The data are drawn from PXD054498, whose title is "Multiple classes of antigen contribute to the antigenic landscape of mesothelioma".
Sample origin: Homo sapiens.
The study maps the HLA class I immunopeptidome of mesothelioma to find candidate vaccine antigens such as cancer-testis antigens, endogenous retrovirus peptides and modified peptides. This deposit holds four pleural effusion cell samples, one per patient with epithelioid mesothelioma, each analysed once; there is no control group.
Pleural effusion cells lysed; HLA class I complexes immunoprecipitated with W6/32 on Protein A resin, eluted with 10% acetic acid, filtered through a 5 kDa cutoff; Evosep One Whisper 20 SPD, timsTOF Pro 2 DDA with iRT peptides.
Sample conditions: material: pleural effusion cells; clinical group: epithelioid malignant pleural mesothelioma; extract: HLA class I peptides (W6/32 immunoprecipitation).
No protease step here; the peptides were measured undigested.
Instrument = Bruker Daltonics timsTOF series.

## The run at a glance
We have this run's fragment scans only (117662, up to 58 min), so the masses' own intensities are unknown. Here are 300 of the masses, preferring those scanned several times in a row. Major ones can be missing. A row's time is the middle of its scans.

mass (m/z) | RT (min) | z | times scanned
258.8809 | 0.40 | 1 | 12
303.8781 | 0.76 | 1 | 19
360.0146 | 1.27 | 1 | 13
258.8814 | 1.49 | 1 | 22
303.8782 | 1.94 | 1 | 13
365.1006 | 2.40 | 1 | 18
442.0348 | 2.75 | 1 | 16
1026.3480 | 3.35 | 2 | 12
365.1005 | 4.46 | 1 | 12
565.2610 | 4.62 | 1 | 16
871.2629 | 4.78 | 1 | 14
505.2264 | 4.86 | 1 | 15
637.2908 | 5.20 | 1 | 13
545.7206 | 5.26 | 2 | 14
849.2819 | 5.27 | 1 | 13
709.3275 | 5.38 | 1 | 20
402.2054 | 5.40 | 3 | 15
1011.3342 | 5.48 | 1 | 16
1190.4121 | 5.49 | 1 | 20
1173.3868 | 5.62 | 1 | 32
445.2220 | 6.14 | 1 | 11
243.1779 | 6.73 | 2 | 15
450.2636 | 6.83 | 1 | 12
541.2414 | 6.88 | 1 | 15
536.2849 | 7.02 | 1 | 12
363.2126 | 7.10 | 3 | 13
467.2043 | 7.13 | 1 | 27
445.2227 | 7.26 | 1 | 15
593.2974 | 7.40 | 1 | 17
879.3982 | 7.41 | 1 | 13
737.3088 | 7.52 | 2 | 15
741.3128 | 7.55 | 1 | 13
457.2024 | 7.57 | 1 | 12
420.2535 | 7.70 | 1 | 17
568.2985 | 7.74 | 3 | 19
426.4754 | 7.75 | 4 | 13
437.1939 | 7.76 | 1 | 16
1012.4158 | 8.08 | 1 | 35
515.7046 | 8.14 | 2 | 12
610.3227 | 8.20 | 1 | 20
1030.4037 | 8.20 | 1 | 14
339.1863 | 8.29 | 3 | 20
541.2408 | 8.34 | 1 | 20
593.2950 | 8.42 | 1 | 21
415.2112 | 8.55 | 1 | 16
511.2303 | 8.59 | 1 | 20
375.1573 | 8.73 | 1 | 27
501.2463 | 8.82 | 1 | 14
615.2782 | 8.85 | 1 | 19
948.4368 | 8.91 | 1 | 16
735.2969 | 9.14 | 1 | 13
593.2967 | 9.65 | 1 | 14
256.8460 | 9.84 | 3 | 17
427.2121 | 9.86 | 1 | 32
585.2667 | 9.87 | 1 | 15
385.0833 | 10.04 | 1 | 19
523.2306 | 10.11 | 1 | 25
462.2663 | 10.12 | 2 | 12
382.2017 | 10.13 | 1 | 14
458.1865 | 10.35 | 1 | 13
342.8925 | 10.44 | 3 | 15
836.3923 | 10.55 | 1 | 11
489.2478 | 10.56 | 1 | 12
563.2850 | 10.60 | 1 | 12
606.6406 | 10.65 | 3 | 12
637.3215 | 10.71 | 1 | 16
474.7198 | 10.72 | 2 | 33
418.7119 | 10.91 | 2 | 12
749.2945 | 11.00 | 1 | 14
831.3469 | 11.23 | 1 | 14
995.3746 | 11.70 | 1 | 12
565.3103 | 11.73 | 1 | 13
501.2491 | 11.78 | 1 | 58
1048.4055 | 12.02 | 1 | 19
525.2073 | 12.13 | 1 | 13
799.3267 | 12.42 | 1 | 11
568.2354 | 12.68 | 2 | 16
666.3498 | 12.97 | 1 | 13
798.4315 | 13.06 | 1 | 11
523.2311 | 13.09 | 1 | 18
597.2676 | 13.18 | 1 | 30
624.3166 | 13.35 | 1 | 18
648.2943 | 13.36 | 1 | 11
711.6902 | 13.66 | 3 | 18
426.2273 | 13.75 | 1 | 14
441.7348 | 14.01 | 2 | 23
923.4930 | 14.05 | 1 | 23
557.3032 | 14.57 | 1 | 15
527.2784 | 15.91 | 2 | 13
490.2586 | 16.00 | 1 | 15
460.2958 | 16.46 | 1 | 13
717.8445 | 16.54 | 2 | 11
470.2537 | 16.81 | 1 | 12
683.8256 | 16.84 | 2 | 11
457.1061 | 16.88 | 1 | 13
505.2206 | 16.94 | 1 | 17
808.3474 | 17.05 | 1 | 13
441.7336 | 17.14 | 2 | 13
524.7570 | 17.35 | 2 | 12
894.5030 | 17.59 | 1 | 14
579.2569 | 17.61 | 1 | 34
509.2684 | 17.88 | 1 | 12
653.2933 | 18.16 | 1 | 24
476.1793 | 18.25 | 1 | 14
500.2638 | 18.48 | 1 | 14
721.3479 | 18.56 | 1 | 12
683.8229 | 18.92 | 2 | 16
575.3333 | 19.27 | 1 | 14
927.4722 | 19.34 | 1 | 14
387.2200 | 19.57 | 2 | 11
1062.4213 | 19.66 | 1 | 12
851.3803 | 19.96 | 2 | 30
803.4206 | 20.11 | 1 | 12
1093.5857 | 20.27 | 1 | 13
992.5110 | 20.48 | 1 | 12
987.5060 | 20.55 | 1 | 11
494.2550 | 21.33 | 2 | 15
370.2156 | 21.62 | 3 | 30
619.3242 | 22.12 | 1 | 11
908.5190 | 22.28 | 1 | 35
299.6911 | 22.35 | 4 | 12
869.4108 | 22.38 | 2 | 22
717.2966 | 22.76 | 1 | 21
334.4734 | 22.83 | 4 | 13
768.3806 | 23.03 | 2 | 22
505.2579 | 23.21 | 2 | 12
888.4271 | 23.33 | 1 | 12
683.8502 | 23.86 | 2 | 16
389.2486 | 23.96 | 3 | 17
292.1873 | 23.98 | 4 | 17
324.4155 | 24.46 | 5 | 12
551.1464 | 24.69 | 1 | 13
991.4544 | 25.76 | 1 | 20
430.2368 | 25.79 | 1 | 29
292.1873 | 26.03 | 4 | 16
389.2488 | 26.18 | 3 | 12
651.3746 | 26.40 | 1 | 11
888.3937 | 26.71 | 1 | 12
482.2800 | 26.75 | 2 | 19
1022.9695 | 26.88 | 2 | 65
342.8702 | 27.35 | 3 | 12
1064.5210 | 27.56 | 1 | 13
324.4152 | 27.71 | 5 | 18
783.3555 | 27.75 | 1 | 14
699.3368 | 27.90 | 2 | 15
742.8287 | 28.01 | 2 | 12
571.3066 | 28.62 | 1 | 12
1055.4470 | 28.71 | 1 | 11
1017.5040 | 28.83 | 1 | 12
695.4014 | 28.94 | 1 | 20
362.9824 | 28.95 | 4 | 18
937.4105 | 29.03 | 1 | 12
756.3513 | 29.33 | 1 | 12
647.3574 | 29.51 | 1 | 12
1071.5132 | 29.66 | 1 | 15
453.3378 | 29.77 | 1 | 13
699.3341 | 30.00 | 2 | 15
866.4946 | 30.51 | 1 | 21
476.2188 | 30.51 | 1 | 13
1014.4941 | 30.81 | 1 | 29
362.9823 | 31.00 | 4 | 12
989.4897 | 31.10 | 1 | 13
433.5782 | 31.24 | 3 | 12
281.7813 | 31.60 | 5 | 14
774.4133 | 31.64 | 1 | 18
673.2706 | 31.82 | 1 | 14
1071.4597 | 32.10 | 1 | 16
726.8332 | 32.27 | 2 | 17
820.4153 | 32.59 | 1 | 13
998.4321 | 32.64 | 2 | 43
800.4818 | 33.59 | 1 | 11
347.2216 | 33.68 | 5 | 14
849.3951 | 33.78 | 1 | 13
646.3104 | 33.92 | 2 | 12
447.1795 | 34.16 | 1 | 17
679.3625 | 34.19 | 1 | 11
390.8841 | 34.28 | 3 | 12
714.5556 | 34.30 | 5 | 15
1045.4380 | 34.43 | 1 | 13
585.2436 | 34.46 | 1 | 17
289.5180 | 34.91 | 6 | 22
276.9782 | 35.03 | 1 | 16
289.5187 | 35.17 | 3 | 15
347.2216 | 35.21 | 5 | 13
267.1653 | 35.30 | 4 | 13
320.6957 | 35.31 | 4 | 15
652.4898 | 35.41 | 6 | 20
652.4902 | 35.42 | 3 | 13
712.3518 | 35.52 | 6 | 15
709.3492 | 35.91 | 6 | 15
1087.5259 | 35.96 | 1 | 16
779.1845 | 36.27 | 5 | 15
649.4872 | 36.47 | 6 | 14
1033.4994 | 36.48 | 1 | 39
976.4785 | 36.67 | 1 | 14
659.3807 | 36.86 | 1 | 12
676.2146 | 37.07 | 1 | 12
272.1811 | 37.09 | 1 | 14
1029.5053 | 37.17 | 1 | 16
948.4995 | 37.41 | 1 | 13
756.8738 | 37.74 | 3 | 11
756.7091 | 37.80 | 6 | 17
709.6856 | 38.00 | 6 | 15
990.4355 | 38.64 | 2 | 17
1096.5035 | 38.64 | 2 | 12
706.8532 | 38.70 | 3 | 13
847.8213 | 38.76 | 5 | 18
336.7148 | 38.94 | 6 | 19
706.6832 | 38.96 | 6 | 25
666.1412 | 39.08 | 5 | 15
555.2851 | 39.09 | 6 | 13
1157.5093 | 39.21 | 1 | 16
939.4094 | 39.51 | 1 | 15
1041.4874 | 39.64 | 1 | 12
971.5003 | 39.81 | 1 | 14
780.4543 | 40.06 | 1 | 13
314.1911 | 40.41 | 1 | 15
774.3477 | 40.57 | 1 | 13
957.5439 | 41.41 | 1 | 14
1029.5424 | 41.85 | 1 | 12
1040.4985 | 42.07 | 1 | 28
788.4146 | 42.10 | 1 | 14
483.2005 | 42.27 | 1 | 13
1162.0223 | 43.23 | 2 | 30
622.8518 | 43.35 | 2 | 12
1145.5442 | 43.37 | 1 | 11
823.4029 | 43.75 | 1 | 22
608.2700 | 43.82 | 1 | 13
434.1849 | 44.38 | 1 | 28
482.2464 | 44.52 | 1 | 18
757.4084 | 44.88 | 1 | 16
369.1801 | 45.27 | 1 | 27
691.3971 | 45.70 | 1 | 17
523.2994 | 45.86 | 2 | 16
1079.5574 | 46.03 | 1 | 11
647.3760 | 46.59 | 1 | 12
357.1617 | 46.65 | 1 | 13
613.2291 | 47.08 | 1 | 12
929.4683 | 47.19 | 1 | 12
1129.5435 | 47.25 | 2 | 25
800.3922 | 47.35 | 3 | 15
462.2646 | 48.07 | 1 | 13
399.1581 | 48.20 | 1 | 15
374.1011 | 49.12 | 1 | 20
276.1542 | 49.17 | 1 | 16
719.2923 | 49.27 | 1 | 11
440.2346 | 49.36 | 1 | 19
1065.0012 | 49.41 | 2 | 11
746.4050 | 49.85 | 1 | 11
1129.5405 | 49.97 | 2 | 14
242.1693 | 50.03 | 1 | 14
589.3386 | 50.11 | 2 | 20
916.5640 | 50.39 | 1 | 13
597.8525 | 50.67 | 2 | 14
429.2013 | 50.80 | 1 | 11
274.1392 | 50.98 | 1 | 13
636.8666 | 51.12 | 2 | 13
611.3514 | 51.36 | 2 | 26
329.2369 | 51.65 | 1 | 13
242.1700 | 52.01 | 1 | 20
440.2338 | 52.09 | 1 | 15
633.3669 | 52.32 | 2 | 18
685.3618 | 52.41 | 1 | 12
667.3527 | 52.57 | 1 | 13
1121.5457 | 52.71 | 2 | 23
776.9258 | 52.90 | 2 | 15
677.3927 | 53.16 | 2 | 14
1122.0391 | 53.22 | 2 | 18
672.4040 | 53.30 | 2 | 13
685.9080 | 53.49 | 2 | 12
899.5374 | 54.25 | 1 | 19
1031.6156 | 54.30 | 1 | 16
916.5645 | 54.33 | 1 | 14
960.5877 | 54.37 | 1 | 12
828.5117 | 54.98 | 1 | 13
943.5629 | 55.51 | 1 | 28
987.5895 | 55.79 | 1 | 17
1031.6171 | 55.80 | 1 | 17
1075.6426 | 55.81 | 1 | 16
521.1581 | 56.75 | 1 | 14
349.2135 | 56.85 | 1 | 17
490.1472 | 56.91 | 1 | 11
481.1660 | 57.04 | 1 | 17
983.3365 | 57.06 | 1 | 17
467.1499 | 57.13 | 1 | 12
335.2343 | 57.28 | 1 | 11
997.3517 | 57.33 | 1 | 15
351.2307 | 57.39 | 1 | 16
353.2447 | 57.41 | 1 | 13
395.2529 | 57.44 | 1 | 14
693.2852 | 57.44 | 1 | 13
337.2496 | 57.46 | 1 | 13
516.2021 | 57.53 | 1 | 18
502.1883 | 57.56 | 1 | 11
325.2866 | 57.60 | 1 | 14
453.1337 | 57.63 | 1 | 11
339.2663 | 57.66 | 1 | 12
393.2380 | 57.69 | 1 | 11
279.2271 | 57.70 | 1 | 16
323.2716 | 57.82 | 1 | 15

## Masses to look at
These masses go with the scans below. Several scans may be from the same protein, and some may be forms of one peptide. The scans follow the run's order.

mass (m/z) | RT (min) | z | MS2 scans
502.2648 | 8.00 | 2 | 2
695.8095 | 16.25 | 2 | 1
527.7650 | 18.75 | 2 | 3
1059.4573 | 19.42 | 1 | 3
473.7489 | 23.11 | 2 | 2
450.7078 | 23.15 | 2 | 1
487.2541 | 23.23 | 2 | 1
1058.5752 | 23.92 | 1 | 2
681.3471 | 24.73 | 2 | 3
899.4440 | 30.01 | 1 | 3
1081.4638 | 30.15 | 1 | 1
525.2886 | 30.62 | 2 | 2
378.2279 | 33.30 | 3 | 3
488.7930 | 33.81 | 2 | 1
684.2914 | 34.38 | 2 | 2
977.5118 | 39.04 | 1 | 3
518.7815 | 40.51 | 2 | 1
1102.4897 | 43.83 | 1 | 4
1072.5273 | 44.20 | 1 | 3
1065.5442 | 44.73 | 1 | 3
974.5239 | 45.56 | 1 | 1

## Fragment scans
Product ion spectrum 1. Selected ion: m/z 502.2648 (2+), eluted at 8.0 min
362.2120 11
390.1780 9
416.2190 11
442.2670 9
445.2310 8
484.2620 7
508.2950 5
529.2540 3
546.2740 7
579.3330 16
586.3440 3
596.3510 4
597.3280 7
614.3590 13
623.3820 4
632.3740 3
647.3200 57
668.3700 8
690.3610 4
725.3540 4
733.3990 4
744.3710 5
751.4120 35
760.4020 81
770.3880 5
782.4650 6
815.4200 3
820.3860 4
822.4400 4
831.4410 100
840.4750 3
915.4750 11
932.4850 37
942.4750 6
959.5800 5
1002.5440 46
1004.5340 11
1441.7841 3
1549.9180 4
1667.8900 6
Interpreted peaks:
m/z 390.18: y_3
m/z 416.22: y_7 2+
m/z 442.27: int(ALTR)
m/z 508.30: int(LTRH)
m/z 529.25: y_4-NH3
m/z 546.27: y_4
m/z 596.35: b_6-H2O
m/z 597.33: b_6-NH3
m/z 614.36: b_6
m/z 647.32: y_5
m/z 733.40: b_7-H2O
m/z 751.41: b_7
m/z 760.40: y_6
m/z 822.44: b_8
m/z 831.44: y_7
m/z 932.49: y_8
Candidate peptides:
1) ATALTRHAY (prob. 99%)
From: Polycystin-1-like protein 2 (PKD1L2, Q7Z442)

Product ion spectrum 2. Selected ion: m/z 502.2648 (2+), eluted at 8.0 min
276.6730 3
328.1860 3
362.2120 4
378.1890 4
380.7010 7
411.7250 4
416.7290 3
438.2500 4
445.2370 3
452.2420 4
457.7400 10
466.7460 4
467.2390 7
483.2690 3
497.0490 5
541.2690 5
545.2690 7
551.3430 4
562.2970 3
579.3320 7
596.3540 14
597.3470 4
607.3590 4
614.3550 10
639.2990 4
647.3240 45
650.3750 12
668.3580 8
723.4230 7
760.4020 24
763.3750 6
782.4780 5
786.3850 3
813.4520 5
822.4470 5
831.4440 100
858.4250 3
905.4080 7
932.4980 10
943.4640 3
Same precursor as scan 1 and at about the same time. The peaks in common include scan 1's b_6, b_8, y_5, y_6, y_7 and y_8.
Interpreted peaks:
m/z 380.70: y_6 2+
m/z 411.73: b_8 2+
m/z 457.74: y_8-H2O 2+
m/z 466.75: y_8 2+
m/z 596.35: b_6-H2O
m/z 597.35: b_6-NH3
m/z 614.36: b_6
m/z 647.32: y_5
m/z 760.40: y_6
m/z 813.45: y_7-H2O
m/z 822.45: b_8
m/z 831.44: y_7
m/z 932.50: y_8
Candidate peptides:
1) ATALTRHAY (prob. 99%)
From: Polycystin-1-like protein 2 (PKD1L2, Q7Z442)

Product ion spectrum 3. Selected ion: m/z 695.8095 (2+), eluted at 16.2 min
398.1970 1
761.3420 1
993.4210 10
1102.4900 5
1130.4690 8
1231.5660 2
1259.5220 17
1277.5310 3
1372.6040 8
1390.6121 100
Interpreted peaks:
m/z 398.20: y_3
m/z 761.34: y_6
m/z 993.42: b_8
m/z 1102.49: a_9
m/z 1130.47: b_9
m/z 1259.52: b_10
m/z 1390.61: parent
Candidate peptides:
1) RENTEFTDHEL (prob. 90%)
From: Hippocalcin-like protein 1 (HPCAL1, P37235)

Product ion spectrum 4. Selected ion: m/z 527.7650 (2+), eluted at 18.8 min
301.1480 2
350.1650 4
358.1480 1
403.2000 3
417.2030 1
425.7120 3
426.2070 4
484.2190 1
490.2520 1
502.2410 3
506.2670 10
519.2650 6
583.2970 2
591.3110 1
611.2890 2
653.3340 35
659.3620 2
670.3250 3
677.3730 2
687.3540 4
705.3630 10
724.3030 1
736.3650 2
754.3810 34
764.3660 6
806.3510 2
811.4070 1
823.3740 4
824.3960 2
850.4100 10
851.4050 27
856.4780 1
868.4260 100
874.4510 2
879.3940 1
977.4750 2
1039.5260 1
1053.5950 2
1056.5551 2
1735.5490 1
Interpreted peaks:
m/z 301.15: b_3
m/z 350.17: y_3
m/z 425.71: y_7-H2O 2+
m/z 426.21: y_7-H2O 2+ M+1
m/z 506.27: y_4
m/z 519.27: int(NTFR)
m/z 653.33: y_5
m/z 677.37: a_6
m/z 687.35: b_6-H2O
m/z 705.36: b_6
m/z 736.37: y_6-H2O
m/z 754.38: y_6
m/z 850.41: y_7-H2O
m/z 868.43: y_7
Candidate peptides:
1) SVNTFRPAY (prob. 99%)
From: Peroxisomal membrane protein PEX13 (PEX13, Q92968)

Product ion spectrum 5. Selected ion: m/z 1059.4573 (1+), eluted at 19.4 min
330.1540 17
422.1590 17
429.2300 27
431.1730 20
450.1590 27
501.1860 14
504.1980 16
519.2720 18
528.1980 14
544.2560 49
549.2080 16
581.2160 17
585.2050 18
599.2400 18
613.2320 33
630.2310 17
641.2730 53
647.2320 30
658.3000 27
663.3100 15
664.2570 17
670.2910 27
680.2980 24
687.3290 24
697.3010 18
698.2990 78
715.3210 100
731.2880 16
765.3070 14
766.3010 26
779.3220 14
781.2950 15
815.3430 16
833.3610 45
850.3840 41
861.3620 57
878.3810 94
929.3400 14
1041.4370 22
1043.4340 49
Interpreted peaks:
m/z 429.23: b_4
m/z 431.17: int(TDVD)
m/z 450.16: int(DNGY)
m/z 544.26: b_5
m/z 641.27: b_6-NH3
m/z 658.30: b_6
m/z 687.33: a_7
m/z 697.30: b_7-H2O
m/z 698.30: b_7-NH3
m/z 715.32: b_7
m/z 850.38: a_8
m/z 861.36: b_8-NH3
m/z 878.38: b_8
m/z 929.34: y_8-NH3
m/z 1041.44: parent-H2O
Candidate peptides:
1) ITDVDNGYY (prob. 99%)
From: Zinc finger CCCH-type with G patch domain-containing protein (ZGPAT, Q8N5A5)

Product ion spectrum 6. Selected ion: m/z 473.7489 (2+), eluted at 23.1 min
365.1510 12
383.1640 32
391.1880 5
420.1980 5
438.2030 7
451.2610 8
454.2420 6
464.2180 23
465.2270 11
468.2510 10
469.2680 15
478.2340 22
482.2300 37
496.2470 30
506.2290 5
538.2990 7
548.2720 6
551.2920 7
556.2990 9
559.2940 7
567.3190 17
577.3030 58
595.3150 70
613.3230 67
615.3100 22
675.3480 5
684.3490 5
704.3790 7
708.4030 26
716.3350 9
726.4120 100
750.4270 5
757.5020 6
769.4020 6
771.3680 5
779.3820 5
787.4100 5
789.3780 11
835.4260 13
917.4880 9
Interpreted peaks:
m/z 383.16: int(GSHT)
m/z 391.19: b_4
m/z 451.26: y_4-H2O
m/z 465.23: parent-NH3 2+
m/z 469.27: y_4
m/z 478.23: b_5
m/z 538.30: y_5-H2O
m/z 556.30: y_5
m/z 595.32: y_6-H2O
m/z 613.32: y_6
m/z 615.31: b_6
m/z 708.40: y_7-H2O
m/z 716.34: b_7
m/z 726.41: y_7
Candidate peptides:
1) GYIGSHTVL (prob. 99%)
From: UDP-glucose 4-epimerase (GALE, Q14376)

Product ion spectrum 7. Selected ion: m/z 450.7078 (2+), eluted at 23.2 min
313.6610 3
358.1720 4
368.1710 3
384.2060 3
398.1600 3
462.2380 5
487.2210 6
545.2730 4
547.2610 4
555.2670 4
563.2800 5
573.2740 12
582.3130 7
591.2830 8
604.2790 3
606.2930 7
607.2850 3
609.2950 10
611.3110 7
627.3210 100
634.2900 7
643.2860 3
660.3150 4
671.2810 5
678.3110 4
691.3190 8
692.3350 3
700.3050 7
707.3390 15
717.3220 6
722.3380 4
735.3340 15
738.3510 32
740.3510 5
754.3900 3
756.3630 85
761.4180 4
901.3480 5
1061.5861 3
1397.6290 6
Interpreted peaks:
m/z 368.17: b_7 2+
m/z 462.24: int(GRFT)
m/z 487.22: b_5
m/z 606.29: a_6
m/z 627.32: y_5
m/z 634.29: b_6
m/z 707.34: a_7
m/z 717.32: b_7-H2O
m/z 735.33: b_7
m/z 738.35: y_6-H2O
m/z 756.36: y_6
Candidate peptides:
1) GSEGRFTF (prob. 95%)
From: Transmembrane emp24 domain-containing protein 4 (TMED4, Q7Z7H5) (or a close relative)

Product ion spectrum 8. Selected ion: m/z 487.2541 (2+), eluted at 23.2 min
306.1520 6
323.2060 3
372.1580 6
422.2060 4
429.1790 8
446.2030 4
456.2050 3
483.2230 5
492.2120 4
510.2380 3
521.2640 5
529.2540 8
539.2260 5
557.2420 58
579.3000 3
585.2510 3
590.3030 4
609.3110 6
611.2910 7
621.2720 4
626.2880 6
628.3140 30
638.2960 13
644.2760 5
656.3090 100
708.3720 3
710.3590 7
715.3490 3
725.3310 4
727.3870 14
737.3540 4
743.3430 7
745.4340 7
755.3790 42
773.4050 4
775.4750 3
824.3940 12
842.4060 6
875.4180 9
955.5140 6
Interpreted peaks:
m/z 372.16: b_3
m/z 422.21: int(HGQV)
m/z 429.18: b_4
m/z 529.25: a_5
m/z 539.23: b_5-H2O
m/z 557.24: b_5
m/z 628.31: a_6
m/z 638.30: b_6-H2O
m/z 656.31: b_6
m/z 727.39: a_7
m/z 737.35: b_7-H2O
m/z 755.38: b_7
m/z 824.39: b_8-H2O
m/z 842.41: b_8
Candidate peptides:
1) FSHGQVVSL (prob. 95%)
From: Zinc finger CCCH-type with G patch domain-containing protein (ZGPAT, Q8N5A5)

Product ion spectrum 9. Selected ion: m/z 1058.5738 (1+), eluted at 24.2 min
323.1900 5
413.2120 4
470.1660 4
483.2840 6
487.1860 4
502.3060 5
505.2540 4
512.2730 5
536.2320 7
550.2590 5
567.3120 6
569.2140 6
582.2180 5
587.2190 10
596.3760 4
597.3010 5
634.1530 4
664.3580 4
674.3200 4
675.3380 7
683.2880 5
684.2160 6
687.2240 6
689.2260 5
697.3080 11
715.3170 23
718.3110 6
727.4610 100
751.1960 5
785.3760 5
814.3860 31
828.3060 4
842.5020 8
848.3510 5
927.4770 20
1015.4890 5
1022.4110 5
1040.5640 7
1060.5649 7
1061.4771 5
Interpreted peaks:
m/z 483.28: int(PGTKV)
m/z 569.21: b_6-H2O
m/z 587.22: b_6
m/z 596.38: int(PGTKVL)
m/z 697.31: b_7-H2O
m/z 715.32: b_7
m/z 727.46: y_7
m/z 814.39: b_8
m/z 842.50: y_8
m/z 927.48: b_9
m/z 1040.56: parent-H2O
Candidate peptides:
1) SEDPGTKVLL (prob. 99%)
From: Integrator complex subunit 11 (INTS11, Q5TA45)

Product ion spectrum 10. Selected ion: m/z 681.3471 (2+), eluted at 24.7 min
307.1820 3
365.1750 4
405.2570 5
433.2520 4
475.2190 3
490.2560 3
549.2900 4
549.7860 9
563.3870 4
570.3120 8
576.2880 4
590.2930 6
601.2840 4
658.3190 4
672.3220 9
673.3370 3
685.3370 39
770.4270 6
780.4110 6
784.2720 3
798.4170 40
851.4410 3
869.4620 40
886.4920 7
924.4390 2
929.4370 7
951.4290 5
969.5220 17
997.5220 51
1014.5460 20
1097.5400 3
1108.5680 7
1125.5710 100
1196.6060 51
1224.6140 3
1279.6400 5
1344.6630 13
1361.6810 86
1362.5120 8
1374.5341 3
Interpreted peaks:
m/z 365.18: y_3
m/z 405.26: a_3
m/z 433.25: b_3
m/z 475.22: y_4-H2O
m/z 490.26: b_8-H2O 2+
m/z 570.31: b_4
m/z 590.29: b_10-NH3 2+
m/z 685.34: b_5
m/z 770.43: a_6
m/z 780.41: b_6-H2O
m/z 798.42: b_6
m/z 851.44: b_7-H2O
m/z 869.46: b_7
m/z 929.44: y_8
m/z 969.52: a_8
m/z 997.52: b_8
m/z 1125.57: b_9
m/z 1196.61: b_10
m/z 1361.68: parent
Candidate peptides:
1) RLYHDIAQQAF (prob. 99%)
From: Eukaryotic translation initiation factor 3 subunit A (EIF3A, Q14152)

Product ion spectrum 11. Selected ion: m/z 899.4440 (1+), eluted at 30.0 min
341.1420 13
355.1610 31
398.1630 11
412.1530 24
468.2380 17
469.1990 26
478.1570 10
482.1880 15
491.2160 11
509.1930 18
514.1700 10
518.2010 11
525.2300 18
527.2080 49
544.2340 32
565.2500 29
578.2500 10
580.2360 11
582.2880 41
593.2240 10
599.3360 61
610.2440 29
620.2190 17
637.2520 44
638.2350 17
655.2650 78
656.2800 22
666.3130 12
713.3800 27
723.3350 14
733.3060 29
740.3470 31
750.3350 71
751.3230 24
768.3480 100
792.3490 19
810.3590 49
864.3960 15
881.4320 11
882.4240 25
Interpreted peaks:
m/z 341.14: int(EGGP)
m/z 355.16: int(PEQ)
m/z 398.16: b_5
m/z 468.24: int(PEQL)
m/z 509.19: b_6-H2O
m/z 527.21: b_6
m/z 599.34: y_5
m/z 637.25: b_7-H2O
m/z 638.24: b_7-NH3
m/z 655.27: b_7
m/z 713.38: y_7
m/z 740.35: a_8
m/z 750.34: b_8-H2O
m/z 751.32: b_8-NH3
m/z 768.35: b_8
m/z 881.43: parent-H2O
m/z 882.42: parent-NH3
Candidate peptides:
1) GEGGPEQLL (prob. 99%)
From: Polycystin-1-like protein 2 (PKD1L2, Q7Z442)

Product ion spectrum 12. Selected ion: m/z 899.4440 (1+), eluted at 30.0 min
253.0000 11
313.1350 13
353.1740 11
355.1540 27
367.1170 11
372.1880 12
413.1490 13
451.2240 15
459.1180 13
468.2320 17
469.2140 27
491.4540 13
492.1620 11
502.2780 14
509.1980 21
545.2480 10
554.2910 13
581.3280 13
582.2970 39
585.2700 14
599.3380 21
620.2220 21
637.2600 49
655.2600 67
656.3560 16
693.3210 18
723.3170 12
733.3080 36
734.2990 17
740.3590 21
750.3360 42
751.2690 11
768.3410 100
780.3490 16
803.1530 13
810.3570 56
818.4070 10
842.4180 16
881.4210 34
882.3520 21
Same precursor as scan 11 and at about the same time. Recurring here: scan 11's b_7, b_8 and y_5.
Interpreted peaks:
m/z 355.15: int(PEQ)
m/z 502.28: y_4
m/z 509.20: b_6-H2O
m/z 581.33: y_5-H2O
m/z 582.30: y_5-NH3
m/z 599.34: y_5
m/z 637.26: b_7-H2O
m/z 655.26: b_7
m/z 656.36: y_6
m/z 740.36: a_8
m/z 750.34: b_8-H2O
m/z 768.34: b_8
m/z 842.42: y_8
m/z 881.42: parent-H2O
Candidate peptides:
1) GEGGPEQLL (prob. 99%)
From: Polycystin-1-like protein 2 (PKD1L2, Q7Z442)

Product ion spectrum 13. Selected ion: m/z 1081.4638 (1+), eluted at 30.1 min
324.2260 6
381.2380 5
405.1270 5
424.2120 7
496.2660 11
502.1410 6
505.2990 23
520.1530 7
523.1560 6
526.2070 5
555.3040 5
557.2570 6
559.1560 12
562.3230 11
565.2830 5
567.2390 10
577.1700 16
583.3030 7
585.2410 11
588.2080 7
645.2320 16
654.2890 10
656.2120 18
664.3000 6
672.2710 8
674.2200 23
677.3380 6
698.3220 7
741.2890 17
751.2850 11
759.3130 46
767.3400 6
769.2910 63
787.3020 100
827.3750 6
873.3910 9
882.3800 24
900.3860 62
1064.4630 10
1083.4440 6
Interpreted peaks:
m/z 324.23: int(PIL)
m/z 405.13: b_4
m/z 502.14: b_5-H2O
m/z 505.30: y_4
m/z 520.15: b_5
m/z 559.16: b_6-H2O
m/z 562.32: y_5
m/z 577.17: b_6
m/z 656.21: b_7-H2O
m/z 674.22: b_7
m/z 677.34: y_6
m/z 759.31: a_8
m/z 769.29: b_8-H2O
m/z 787.30: b_8
m/z 882.38: b_9-H2O
m/z 900.39: b_9
m/z 1064.46: parent-NH3
Candidate peptides:
1) DSDSDGPILY (prob. 99%)
From: Phosphatase and actin regulator 2 (PHACTR2, O75167)

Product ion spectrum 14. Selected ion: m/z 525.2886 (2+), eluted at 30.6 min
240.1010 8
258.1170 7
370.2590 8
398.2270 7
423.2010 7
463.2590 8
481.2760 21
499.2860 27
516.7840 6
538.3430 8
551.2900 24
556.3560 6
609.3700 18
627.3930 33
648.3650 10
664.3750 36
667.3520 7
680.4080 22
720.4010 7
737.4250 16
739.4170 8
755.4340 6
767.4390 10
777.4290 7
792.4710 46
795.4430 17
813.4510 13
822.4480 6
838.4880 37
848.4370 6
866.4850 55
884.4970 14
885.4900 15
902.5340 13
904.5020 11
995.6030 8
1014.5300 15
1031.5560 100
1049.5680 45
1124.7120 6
Interpreted peaks:
m/z 240.10: b_2-H2O
m/z 258.12: b_2
m/z 398.23: b_6-H2O 2+
m/z 423.20: y_3
m/z 481.28: b_4-H2O
m/z 499.29: b_4
m/z 516.78: parent-NH3 2+
m/z 551.29: y_4
m/z 556.36: int(KLKW)
m/z 609.37: b_5-H2O
m/z 627.39: b_5
m/z 664.38: y_5
m/z 792.47: y_6
m/z 795.44: b_6-H2O
m/z 813.45: b_6
m/z 866.49: b_7-H2O
m/z 884.50: b_7
m/z 885.49: b_7 M+1
m/z 1049.57: parent
Candidate peptides:
1) EQKLKWAF (prob. 99%)
From: Hippocalcin-like protein 1 (HPCAL1, P37235) (or a close relative)

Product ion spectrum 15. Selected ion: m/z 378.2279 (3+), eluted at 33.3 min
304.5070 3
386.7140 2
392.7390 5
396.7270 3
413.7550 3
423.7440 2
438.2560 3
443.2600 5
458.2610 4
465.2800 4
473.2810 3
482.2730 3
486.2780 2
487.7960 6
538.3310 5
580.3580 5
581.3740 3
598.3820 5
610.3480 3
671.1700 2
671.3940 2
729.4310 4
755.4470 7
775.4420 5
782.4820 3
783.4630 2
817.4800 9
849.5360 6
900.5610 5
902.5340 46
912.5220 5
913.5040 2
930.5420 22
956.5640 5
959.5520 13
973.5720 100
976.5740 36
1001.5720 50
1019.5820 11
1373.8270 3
Interpreted peaks:
m/z 443.26: b_8-NH3 2+
m/z 482.27: b_4
m/z 538.33: y_5
m/z 902.53: b_8
m/z 976.57: y_9
m/z 1001.57: b_9
Candidate peptides:
1) RVEPIHAVVL (prob. 50%)
From: Zinc finger CCCH-type with G patch domain-containing protein (ZGPAT, Q8N5A5), if the peptide is right

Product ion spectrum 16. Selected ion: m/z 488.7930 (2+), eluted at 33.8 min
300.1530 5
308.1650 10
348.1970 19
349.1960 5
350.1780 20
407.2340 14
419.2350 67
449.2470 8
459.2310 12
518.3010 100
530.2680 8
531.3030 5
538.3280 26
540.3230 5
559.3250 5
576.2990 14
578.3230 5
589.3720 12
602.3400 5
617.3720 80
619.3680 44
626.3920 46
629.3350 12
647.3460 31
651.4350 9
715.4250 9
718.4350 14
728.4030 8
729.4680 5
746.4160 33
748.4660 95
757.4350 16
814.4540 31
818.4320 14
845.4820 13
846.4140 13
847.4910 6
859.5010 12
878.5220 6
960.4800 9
Interpreted peaks:
m/z 308.17: int(HAV)
m/z 348.20: int(PIH)
m/z 349.20: int(PIH) M+1
m/z 407.23: int(HAVV)
m/z 419.24: int(PIHA)
m/z 518.30: int(PIHAV)
m/z 538.33: y_5
m/z 576.30: b_5
m/z 617.37: int(PIHAVV)
m/z 629.34: b_6-H2O
m/z 647.35: b_6
m/z 728.40: b_7-H2O
m/z 746.42: b_7
m/z 748.47: y_7
m/z 845.48: b_8
m/z 859.50: y_8-H2O
Candidate peptides:
1) VEPIHAVVL (prob. 99%)
From: Zinc finger CCCH-type with G patch domain-containing protein (ZGPAT, Q8N5A5)

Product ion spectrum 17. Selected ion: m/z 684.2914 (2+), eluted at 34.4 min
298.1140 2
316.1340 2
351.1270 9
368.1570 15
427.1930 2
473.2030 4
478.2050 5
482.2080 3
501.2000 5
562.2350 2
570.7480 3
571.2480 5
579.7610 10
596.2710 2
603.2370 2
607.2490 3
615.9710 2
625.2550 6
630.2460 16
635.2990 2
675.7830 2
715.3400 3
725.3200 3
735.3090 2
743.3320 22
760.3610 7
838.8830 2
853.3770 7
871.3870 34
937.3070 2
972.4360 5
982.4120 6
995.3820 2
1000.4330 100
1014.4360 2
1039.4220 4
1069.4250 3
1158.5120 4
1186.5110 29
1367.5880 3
Interpreted peaks:
m/z 368.16: y_2
m/z 427.19: b_7-H2O 2+
m/z 473.20: a_4
m/z 501.20: b_4
m/z 607.25: y_4-H2O
m/z 625.26: y_4
m/z 630.25: b_5
m/z 675.78: parent-NH3 2+
m/z 715.34: a_6
m/z 725.32: b_6-H2O
m/z 743.33: b_6
m/z 853.38: b_7-H2O
m/z 871.39: b_7
m/z 972.44: a_8
m/z 982.41: b_8-H2O
m/z 1000.43: b_8
m/z 1158.51: a_9
m/z 1186.51: b_9
m/z 1367.59: parent
Candidate peptides:
1) FTDHELQEWY (prob. 99%)
From: Hippocalcin-like protein 1 (HPCAL1, P37235)

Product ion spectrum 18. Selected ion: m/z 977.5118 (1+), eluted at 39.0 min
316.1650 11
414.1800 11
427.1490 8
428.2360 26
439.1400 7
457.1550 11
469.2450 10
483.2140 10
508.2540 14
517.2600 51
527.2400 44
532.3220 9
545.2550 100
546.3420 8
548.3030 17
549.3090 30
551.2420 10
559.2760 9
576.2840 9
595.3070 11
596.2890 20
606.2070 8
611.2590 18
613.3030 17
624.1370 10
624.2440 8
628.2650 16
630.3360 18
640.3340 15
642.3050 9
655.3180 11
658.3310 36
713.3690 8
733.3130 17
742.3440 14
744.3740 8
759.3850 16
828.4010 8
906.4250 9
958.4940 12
Interpreted peaks:
m/z 517.26: a_5
m/z 527.24: b_5-H2O
m/z 545.26: b_5
m/z 546.34: y_5
m/z 640.33: b_6-H2O
m/z 658.33: b_6
m/z 742.34: b_7-NH3
m/z 759.39: b_7
m/z 828.40: b_8-H2O
Candidate peptides:
1) TESNLITSL (prob. 99%)
From: FHF complex subunit HOOK-interacting protein 2B (FHIP2B, Q86V87)

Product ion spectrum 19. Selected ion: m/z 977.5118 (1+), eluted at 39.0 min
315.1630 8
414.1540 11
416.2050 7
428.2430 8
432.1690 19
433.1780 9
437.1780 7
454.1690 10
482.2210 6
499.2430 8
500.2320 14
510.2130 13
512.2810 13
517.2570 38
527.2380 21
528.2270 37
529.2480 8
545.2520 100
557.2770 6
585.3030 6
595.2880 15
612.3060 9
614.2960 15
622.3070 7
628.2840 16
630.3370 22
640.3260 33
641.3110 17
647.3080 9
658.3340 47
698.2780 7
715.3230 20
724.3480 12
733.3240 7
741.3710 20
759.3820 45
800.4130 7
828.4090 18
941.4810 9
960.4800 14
The same precursor as scan 18 and at about the same time. Shared peaks include that scan's b_5, b_6 and b_7.
Interpreted peaks:
m/z 315.16: int(SNL)
m/z 414.15: b_4-H2O
m/z 432.17: b_4
m/z 433.18: b_4 M+1
m/z 517.26: a_5
m/z 527.24: b_5-H2O
m/z 528.23: b_5-NH3
m/z 545.25: b_5
m/z 630.34: a_6
m/z 640.33: b_6-H2O
m/z 641.31: b_6-NH3
m/z 658.33: b_6
m/z 741.37: b_7-H2O
m/z 759.38: b_7
m/z 828.41: b_8-H2O
m/z 960.48: parent-NH3
Candidate peptides:
1) TESNLITSL (prob. 99%)
From: FHF complex subunit HOOK-interacting protein 2B (FHIP2B, Q86V87)

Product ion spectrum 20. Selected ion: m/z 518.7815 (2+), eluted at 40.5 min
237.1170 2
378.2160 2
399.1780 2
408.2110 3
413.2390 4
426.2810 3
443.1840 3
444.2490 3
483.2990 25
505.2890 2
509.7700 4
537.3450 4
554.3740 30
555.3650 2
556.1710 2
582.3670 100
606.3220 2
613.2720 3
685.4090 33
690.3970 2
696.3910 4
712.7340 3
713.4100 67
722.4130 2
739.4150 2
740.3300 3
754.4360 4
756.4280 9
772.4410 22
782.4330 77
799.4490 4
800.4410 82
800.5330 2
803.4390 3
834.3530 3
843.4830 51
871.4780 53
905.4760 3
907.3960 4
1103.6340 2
Interpreted peaks:
m/z 426.28: b_4
m/z 483.30: b_5
m/z 554.37: a_6
m/z 582.37: b_6
m/z 685.41: a_7
m/z 713.41: b_7
m/z 772.44: a_8
m/z 782.43: b_8-H2O
m/z 800.44: b_8
m/z 843.48: a_9
m/z 871.48: b_9
Candidate peptides:
1) RVLGGVMSAF (prob. 99%)
From: Apolipoprotein L6 (APOL6, Q9BWW8)

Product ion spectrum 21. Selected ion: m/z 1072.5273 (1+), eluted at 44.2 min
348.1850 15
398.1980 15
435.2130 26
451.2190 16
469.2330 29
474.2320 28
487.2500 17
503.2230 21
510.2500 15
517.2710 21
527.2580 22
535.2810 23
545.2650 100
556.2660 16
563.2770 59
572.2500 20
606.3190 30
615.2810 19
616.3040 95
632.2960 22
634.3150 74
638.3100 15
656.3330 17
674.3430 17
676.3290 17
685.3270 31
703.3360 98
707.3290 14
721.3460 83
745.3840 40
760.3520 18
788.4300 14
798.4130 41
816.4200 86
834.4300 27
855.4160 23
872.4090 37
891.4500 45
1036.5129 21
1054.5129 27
Interpreted peaks:
m/z 348.19: b_3
m/z 474.23: b_5-H2O
m/z 510.25: y_5
m/z 535.28: a_6
m/z 545.27: b_6-H2O
m/z 563.28: b_6
m/z 606.32: a_7
m/z 616.30: b_7-H2O
m/z 634.32: b_7
m/z 638.31: y_7
m/z 703.34: b_8-H2O
m/z 707.33: y_8-H2O
m/z 721.35: b_8
m/z 816.42: b_9-H2O
m/z 834.43: b_9
m/z 872.41: y_9
m/z 891.45: b_10
m/z 1054.51: parent-H2O
Candidate peptides:
1) SIFSGAASLGY (prob. 99%)
From: Amyloid beta A4 precursor protein-binding family B member 1-interacting protein (APBB1IP, Q7Z5R6)

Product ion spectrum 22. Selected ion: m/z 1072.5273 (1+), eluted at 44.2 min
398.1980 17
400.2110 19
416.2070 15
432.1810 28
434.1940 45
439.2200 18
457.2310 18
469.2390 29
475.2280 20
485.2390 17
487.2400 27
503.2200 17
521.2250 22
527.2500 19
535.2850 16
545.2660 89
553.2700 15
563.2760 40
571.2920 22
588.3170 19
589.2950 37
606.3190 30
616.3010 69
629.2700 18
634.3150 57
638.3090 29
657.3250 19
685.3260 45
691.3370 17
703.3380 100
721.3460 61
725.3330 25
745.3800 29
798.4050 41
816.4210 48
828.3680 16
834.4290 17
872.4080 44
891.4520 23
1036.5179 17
Same precursor as scan 21 and at about the same time. The peaks in common include scan 21's b_6, b_7, b_8, b_9, b_10, y_7 and y_9.
Interpreted peaks:
m/z 439.22: y_4
m/z 535.29: a_6
m/z 545.27: b_6-H2O
m/z 563.28: b_6
m/z 606.32: a_7
m/z 616.30: b_7-H2O
m/z 634.32: b_7
m/z 638.31: y_7
m/z 703.34: b_8-H2O
m/z 721.35: b_8
m/z 816.42: b_9-H2O
m/z 834.43: b_9
m/z 872.41: y_9
m/z 891.45: b_10
Candidate peptides:
1) SIFSGAASLGY (prob. 99%)
From: Amyloid beta A4 precursor protein-binding family B member 1-interacting protein (APBB1IP, Q7Z5R6)

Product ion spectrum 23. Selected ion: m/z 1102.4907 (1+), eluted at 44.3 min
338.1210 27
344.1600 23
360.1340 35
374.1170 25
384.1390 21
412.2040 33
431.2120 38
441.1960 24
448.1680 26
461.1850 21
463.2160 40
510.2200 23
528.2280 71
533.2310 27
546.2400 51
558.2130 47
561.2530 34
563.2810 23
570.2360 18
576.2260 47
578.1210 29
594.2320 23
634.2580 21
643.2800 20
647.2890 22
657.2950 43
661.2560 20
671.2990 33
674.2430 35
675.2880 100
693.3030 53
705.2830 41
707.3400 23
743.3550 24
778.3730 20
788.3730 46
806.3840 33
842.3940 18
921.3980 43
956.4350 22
Interpreted peaks:
m/z 360.13: b_3
m/z 441.20: b_4-H2O
m/z 463.22: int(EVSF)
m/z 528.23: b_5-H2O
m/z 546.24: b_5
m/z 675.29: b_6-H2O
m/z 693.30: b_6
m/z 743.36: y_6
m/z 788.37: b_7-H2O
m/z 806.38: b_7
m/z 921.40: b_8
Candidate peptides:
1) ETEVSFLDY (prob. 98%)
From: Copine-8 (CPNE8, Q86YQ8)

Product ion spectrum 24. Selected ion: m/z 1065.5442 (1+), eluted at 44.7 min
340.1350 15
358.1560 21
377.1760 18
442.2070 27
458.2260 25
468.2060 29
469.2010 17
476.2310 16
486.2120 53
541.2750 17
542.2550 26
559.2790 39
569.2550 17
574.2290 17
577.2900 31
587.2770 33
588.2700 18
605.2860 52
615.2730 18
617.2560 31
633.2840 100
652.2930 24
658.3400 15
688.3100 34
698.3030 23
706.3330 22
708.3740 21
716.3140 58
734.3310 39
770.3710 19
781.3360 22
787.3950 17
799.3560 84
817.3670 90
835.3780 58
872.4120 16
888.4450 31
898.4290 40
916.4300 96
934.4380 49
Interpreted peaks:
m/z 358.16: b_3
m/z 377.18: int(QFT)
m/z 468.21: b_4-H2O
m/z 469.20: b_4-NH3
m/z 486.21: b_4
m/z 605.29: a_5
m/z 615.27: b_5-H2O
m/z 633.28: b_5
m/z 706.33: a_6
m/z 708.37: y_6
m/z 716.31: b_6-H2O
m/z 734.33: b_6
m/z 817.37: b_7-H2O
m/z 835.38: b_7
m/z 916.43: b_8-H2O
m/z 934.44: b_8
Candidate peptides:
1) EEVQFTTVL (prob. 99%)
From: FHF complex subunit HOOK-interacting protein 2B (FHIP2B, Q86V87)

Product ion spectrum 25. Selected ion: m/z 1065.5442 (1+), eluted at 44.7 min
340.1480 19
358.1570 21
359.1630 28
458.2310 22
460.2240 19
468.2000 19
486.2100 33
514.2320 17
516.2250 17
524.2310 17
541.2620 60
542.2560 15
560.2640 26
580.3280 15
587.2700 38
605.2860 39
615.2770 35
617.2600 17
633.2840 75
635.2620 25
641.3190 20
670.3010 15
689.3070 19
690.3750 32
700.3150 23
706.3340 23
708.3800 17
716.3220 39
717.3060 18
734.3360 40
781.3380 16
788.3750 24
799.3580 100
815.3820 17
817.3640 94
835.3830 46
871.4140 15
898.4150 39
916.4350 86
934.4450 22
The same precursor as scan 24 and at about the same time. Shared peaks include that scan's b_3, b_4, b_5, b_6, b_7, b_8 and y_6.
Interpreted peaks:
m/z 358.16: b_3
m/z 468.20: b_4-H2O
m/z 486.21: b_4
m/z 580.33: y_5
m/z 605.29: a_5
m/z 615.28: b_5-H2O
m/z 633.28: b_5
m/z 690.38: y_6-H2O
m/z 706.33: a_6
m/z 708.38: y_6
m/z 716.32: b_6-H2O
m/z 717.31: b_6-NH3
m/z 734.34: b_6
m/z 817.36: b_7-H2O
m/z 835.38: b_7
m/z 916.44: b_8-H2O
m/z 934.45: b_8
Candidate peptides:
1) EEVQFTTVL (prob. 99%)
From: FHF complex subunit HOOK-interacting protein 2B (FHIP2B, Q86V87)

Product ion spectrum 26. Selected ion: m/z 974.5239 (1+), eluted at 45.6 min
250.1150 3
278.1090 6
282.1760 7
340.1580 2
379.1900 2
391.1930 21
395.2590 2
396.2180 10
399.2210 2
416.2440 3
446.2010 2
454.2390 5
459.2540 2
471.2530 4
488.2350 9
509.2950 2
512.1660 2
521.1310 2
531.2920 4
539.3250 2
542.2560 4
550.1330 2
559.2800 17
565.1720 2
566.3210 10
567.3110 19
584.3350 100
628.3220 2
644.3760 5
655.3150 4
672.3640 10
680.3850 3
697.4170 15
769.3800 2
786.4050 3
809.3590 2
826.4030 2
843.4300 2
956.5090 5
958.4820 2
Interpreted peaks:
m/z 250.12: a_2
m/z 278.11: b_2
m/z 282.18: int(LPA)
m/z 391.19: b_3
m/z 395.26: int(LPAI)
m/z 396.22: int(PAIN)
m/z 399.22: y_4-NH3
m/z 416.24: y_4
m/z 531.29: a_5
m/z 542.26: b_5-NH3
m/z 559.28: b_5
m/z 567.31: y_6-NH3
m/z 584.34: y_6
m/z 644.38: a_6
m/z 672.36: b_6
m/z 680.39: y_7-NH3
m/z 697.42: y_7
m/z 769.38: b_7-NH3
m/z 786.41: b_7
m/z 826.40: b_8-NH3
m/z 843.43: b_8
m/z 956.51: parent-H2O
Candidate peptides:
1) NYLPAINGI (prob. 99%)
From: Small COPII coat GTPase SAR1A (SAR1A, Q9NR31) (or a close relative)

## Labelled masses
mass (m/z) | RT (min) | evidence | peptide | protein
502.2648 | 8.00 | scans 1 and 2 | ATALTRHAY | PKD1L2
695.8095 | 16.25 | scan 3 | RENTEFTDHEL | HPCAL1
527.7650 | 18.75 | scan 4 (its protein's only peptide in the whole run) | SVNTFRPAY | PEX13 (rests on one peptide)
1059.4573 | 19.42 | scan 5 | ITDVDNGYY | ZGPAT
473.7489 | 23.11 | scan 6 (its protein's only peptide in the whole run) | GYIGSHTVL | GALE (rests on one peptide)
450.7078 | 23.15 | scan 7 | GSEGRFTF | TMED4 (or a close relative)
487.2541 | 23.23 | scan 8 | FSHGQVVSL | ZGPAT
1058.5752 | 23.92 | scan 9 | SEDPGTKVLL | INTS11
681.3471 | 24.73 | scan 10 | RLYHDIAQQAF | EIF3A
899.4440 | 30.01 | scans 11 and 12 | GEGGPEQLL | PKD1L2
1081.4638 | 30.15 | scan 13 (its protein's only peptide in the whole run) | DSDSDGPILY | PHACTR2 (rests on one peptide)
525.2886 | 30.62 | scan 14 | EQKLKWAF | HPCAL1 (or a close relative)
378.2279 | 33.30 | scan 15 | RVEPIHAVVL (only a guess) | ZGPAT, if the peptide is right
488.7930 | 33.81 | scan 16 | VEPIHAVVL | ZGPAT
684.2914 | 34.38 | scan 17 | FTDHELQEWY | HPCAL1
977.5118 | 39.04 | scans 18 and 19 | TESNLITSL | FHIP2B
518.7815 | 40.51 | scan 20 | RVLGGVMSAF | APOL6
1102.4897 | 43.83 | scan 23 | ETEVSFLDY | CPNE8
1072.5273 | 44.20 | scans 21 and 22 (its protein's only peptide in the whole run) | SIFSGAASLGY | APBB1IP (rests on one peptide)
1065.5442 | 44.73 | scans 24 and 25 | EEVQFTTVL | FHIP2B
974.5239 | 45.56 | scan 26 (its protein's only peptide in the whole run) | NYLPAINGI | SAR1A (or a close relative) (rests on one peptide)

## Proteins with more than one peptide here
- Scans 1, 2, 11 and 12: 2 peptides of Polycystin-1-like protein 2 (PKD1L2, Q7Z442). These scans cover residues 752-760 and 888-896 of its 2459 residues.
- Scans 3, 14 and 17: 3 peptides of Hippocalcin-like protein 1 (HPCAL1, P37235). These scans cover residues 17-31 and 98-105 of its 193 residues. 1 of the peptides could also come from a close relative.
- Scans 5, 8 and 16: 3 peptides of Zinc finger CCCH-type with G patch domain-containing protein (ZGPAT, Q8N5A5). These scans cover residues 196-204, 238-246 and 360-368 of its 531 residues. Scan 15 may belong here too.
- Scans 18, 19, 24 and 25: 2 peptides of FHF complex subunit HOOK-interacting protein 2B (FHIP2B, Q86V87). These scans cover residues 151-159 and 241-249 of its 743 residues.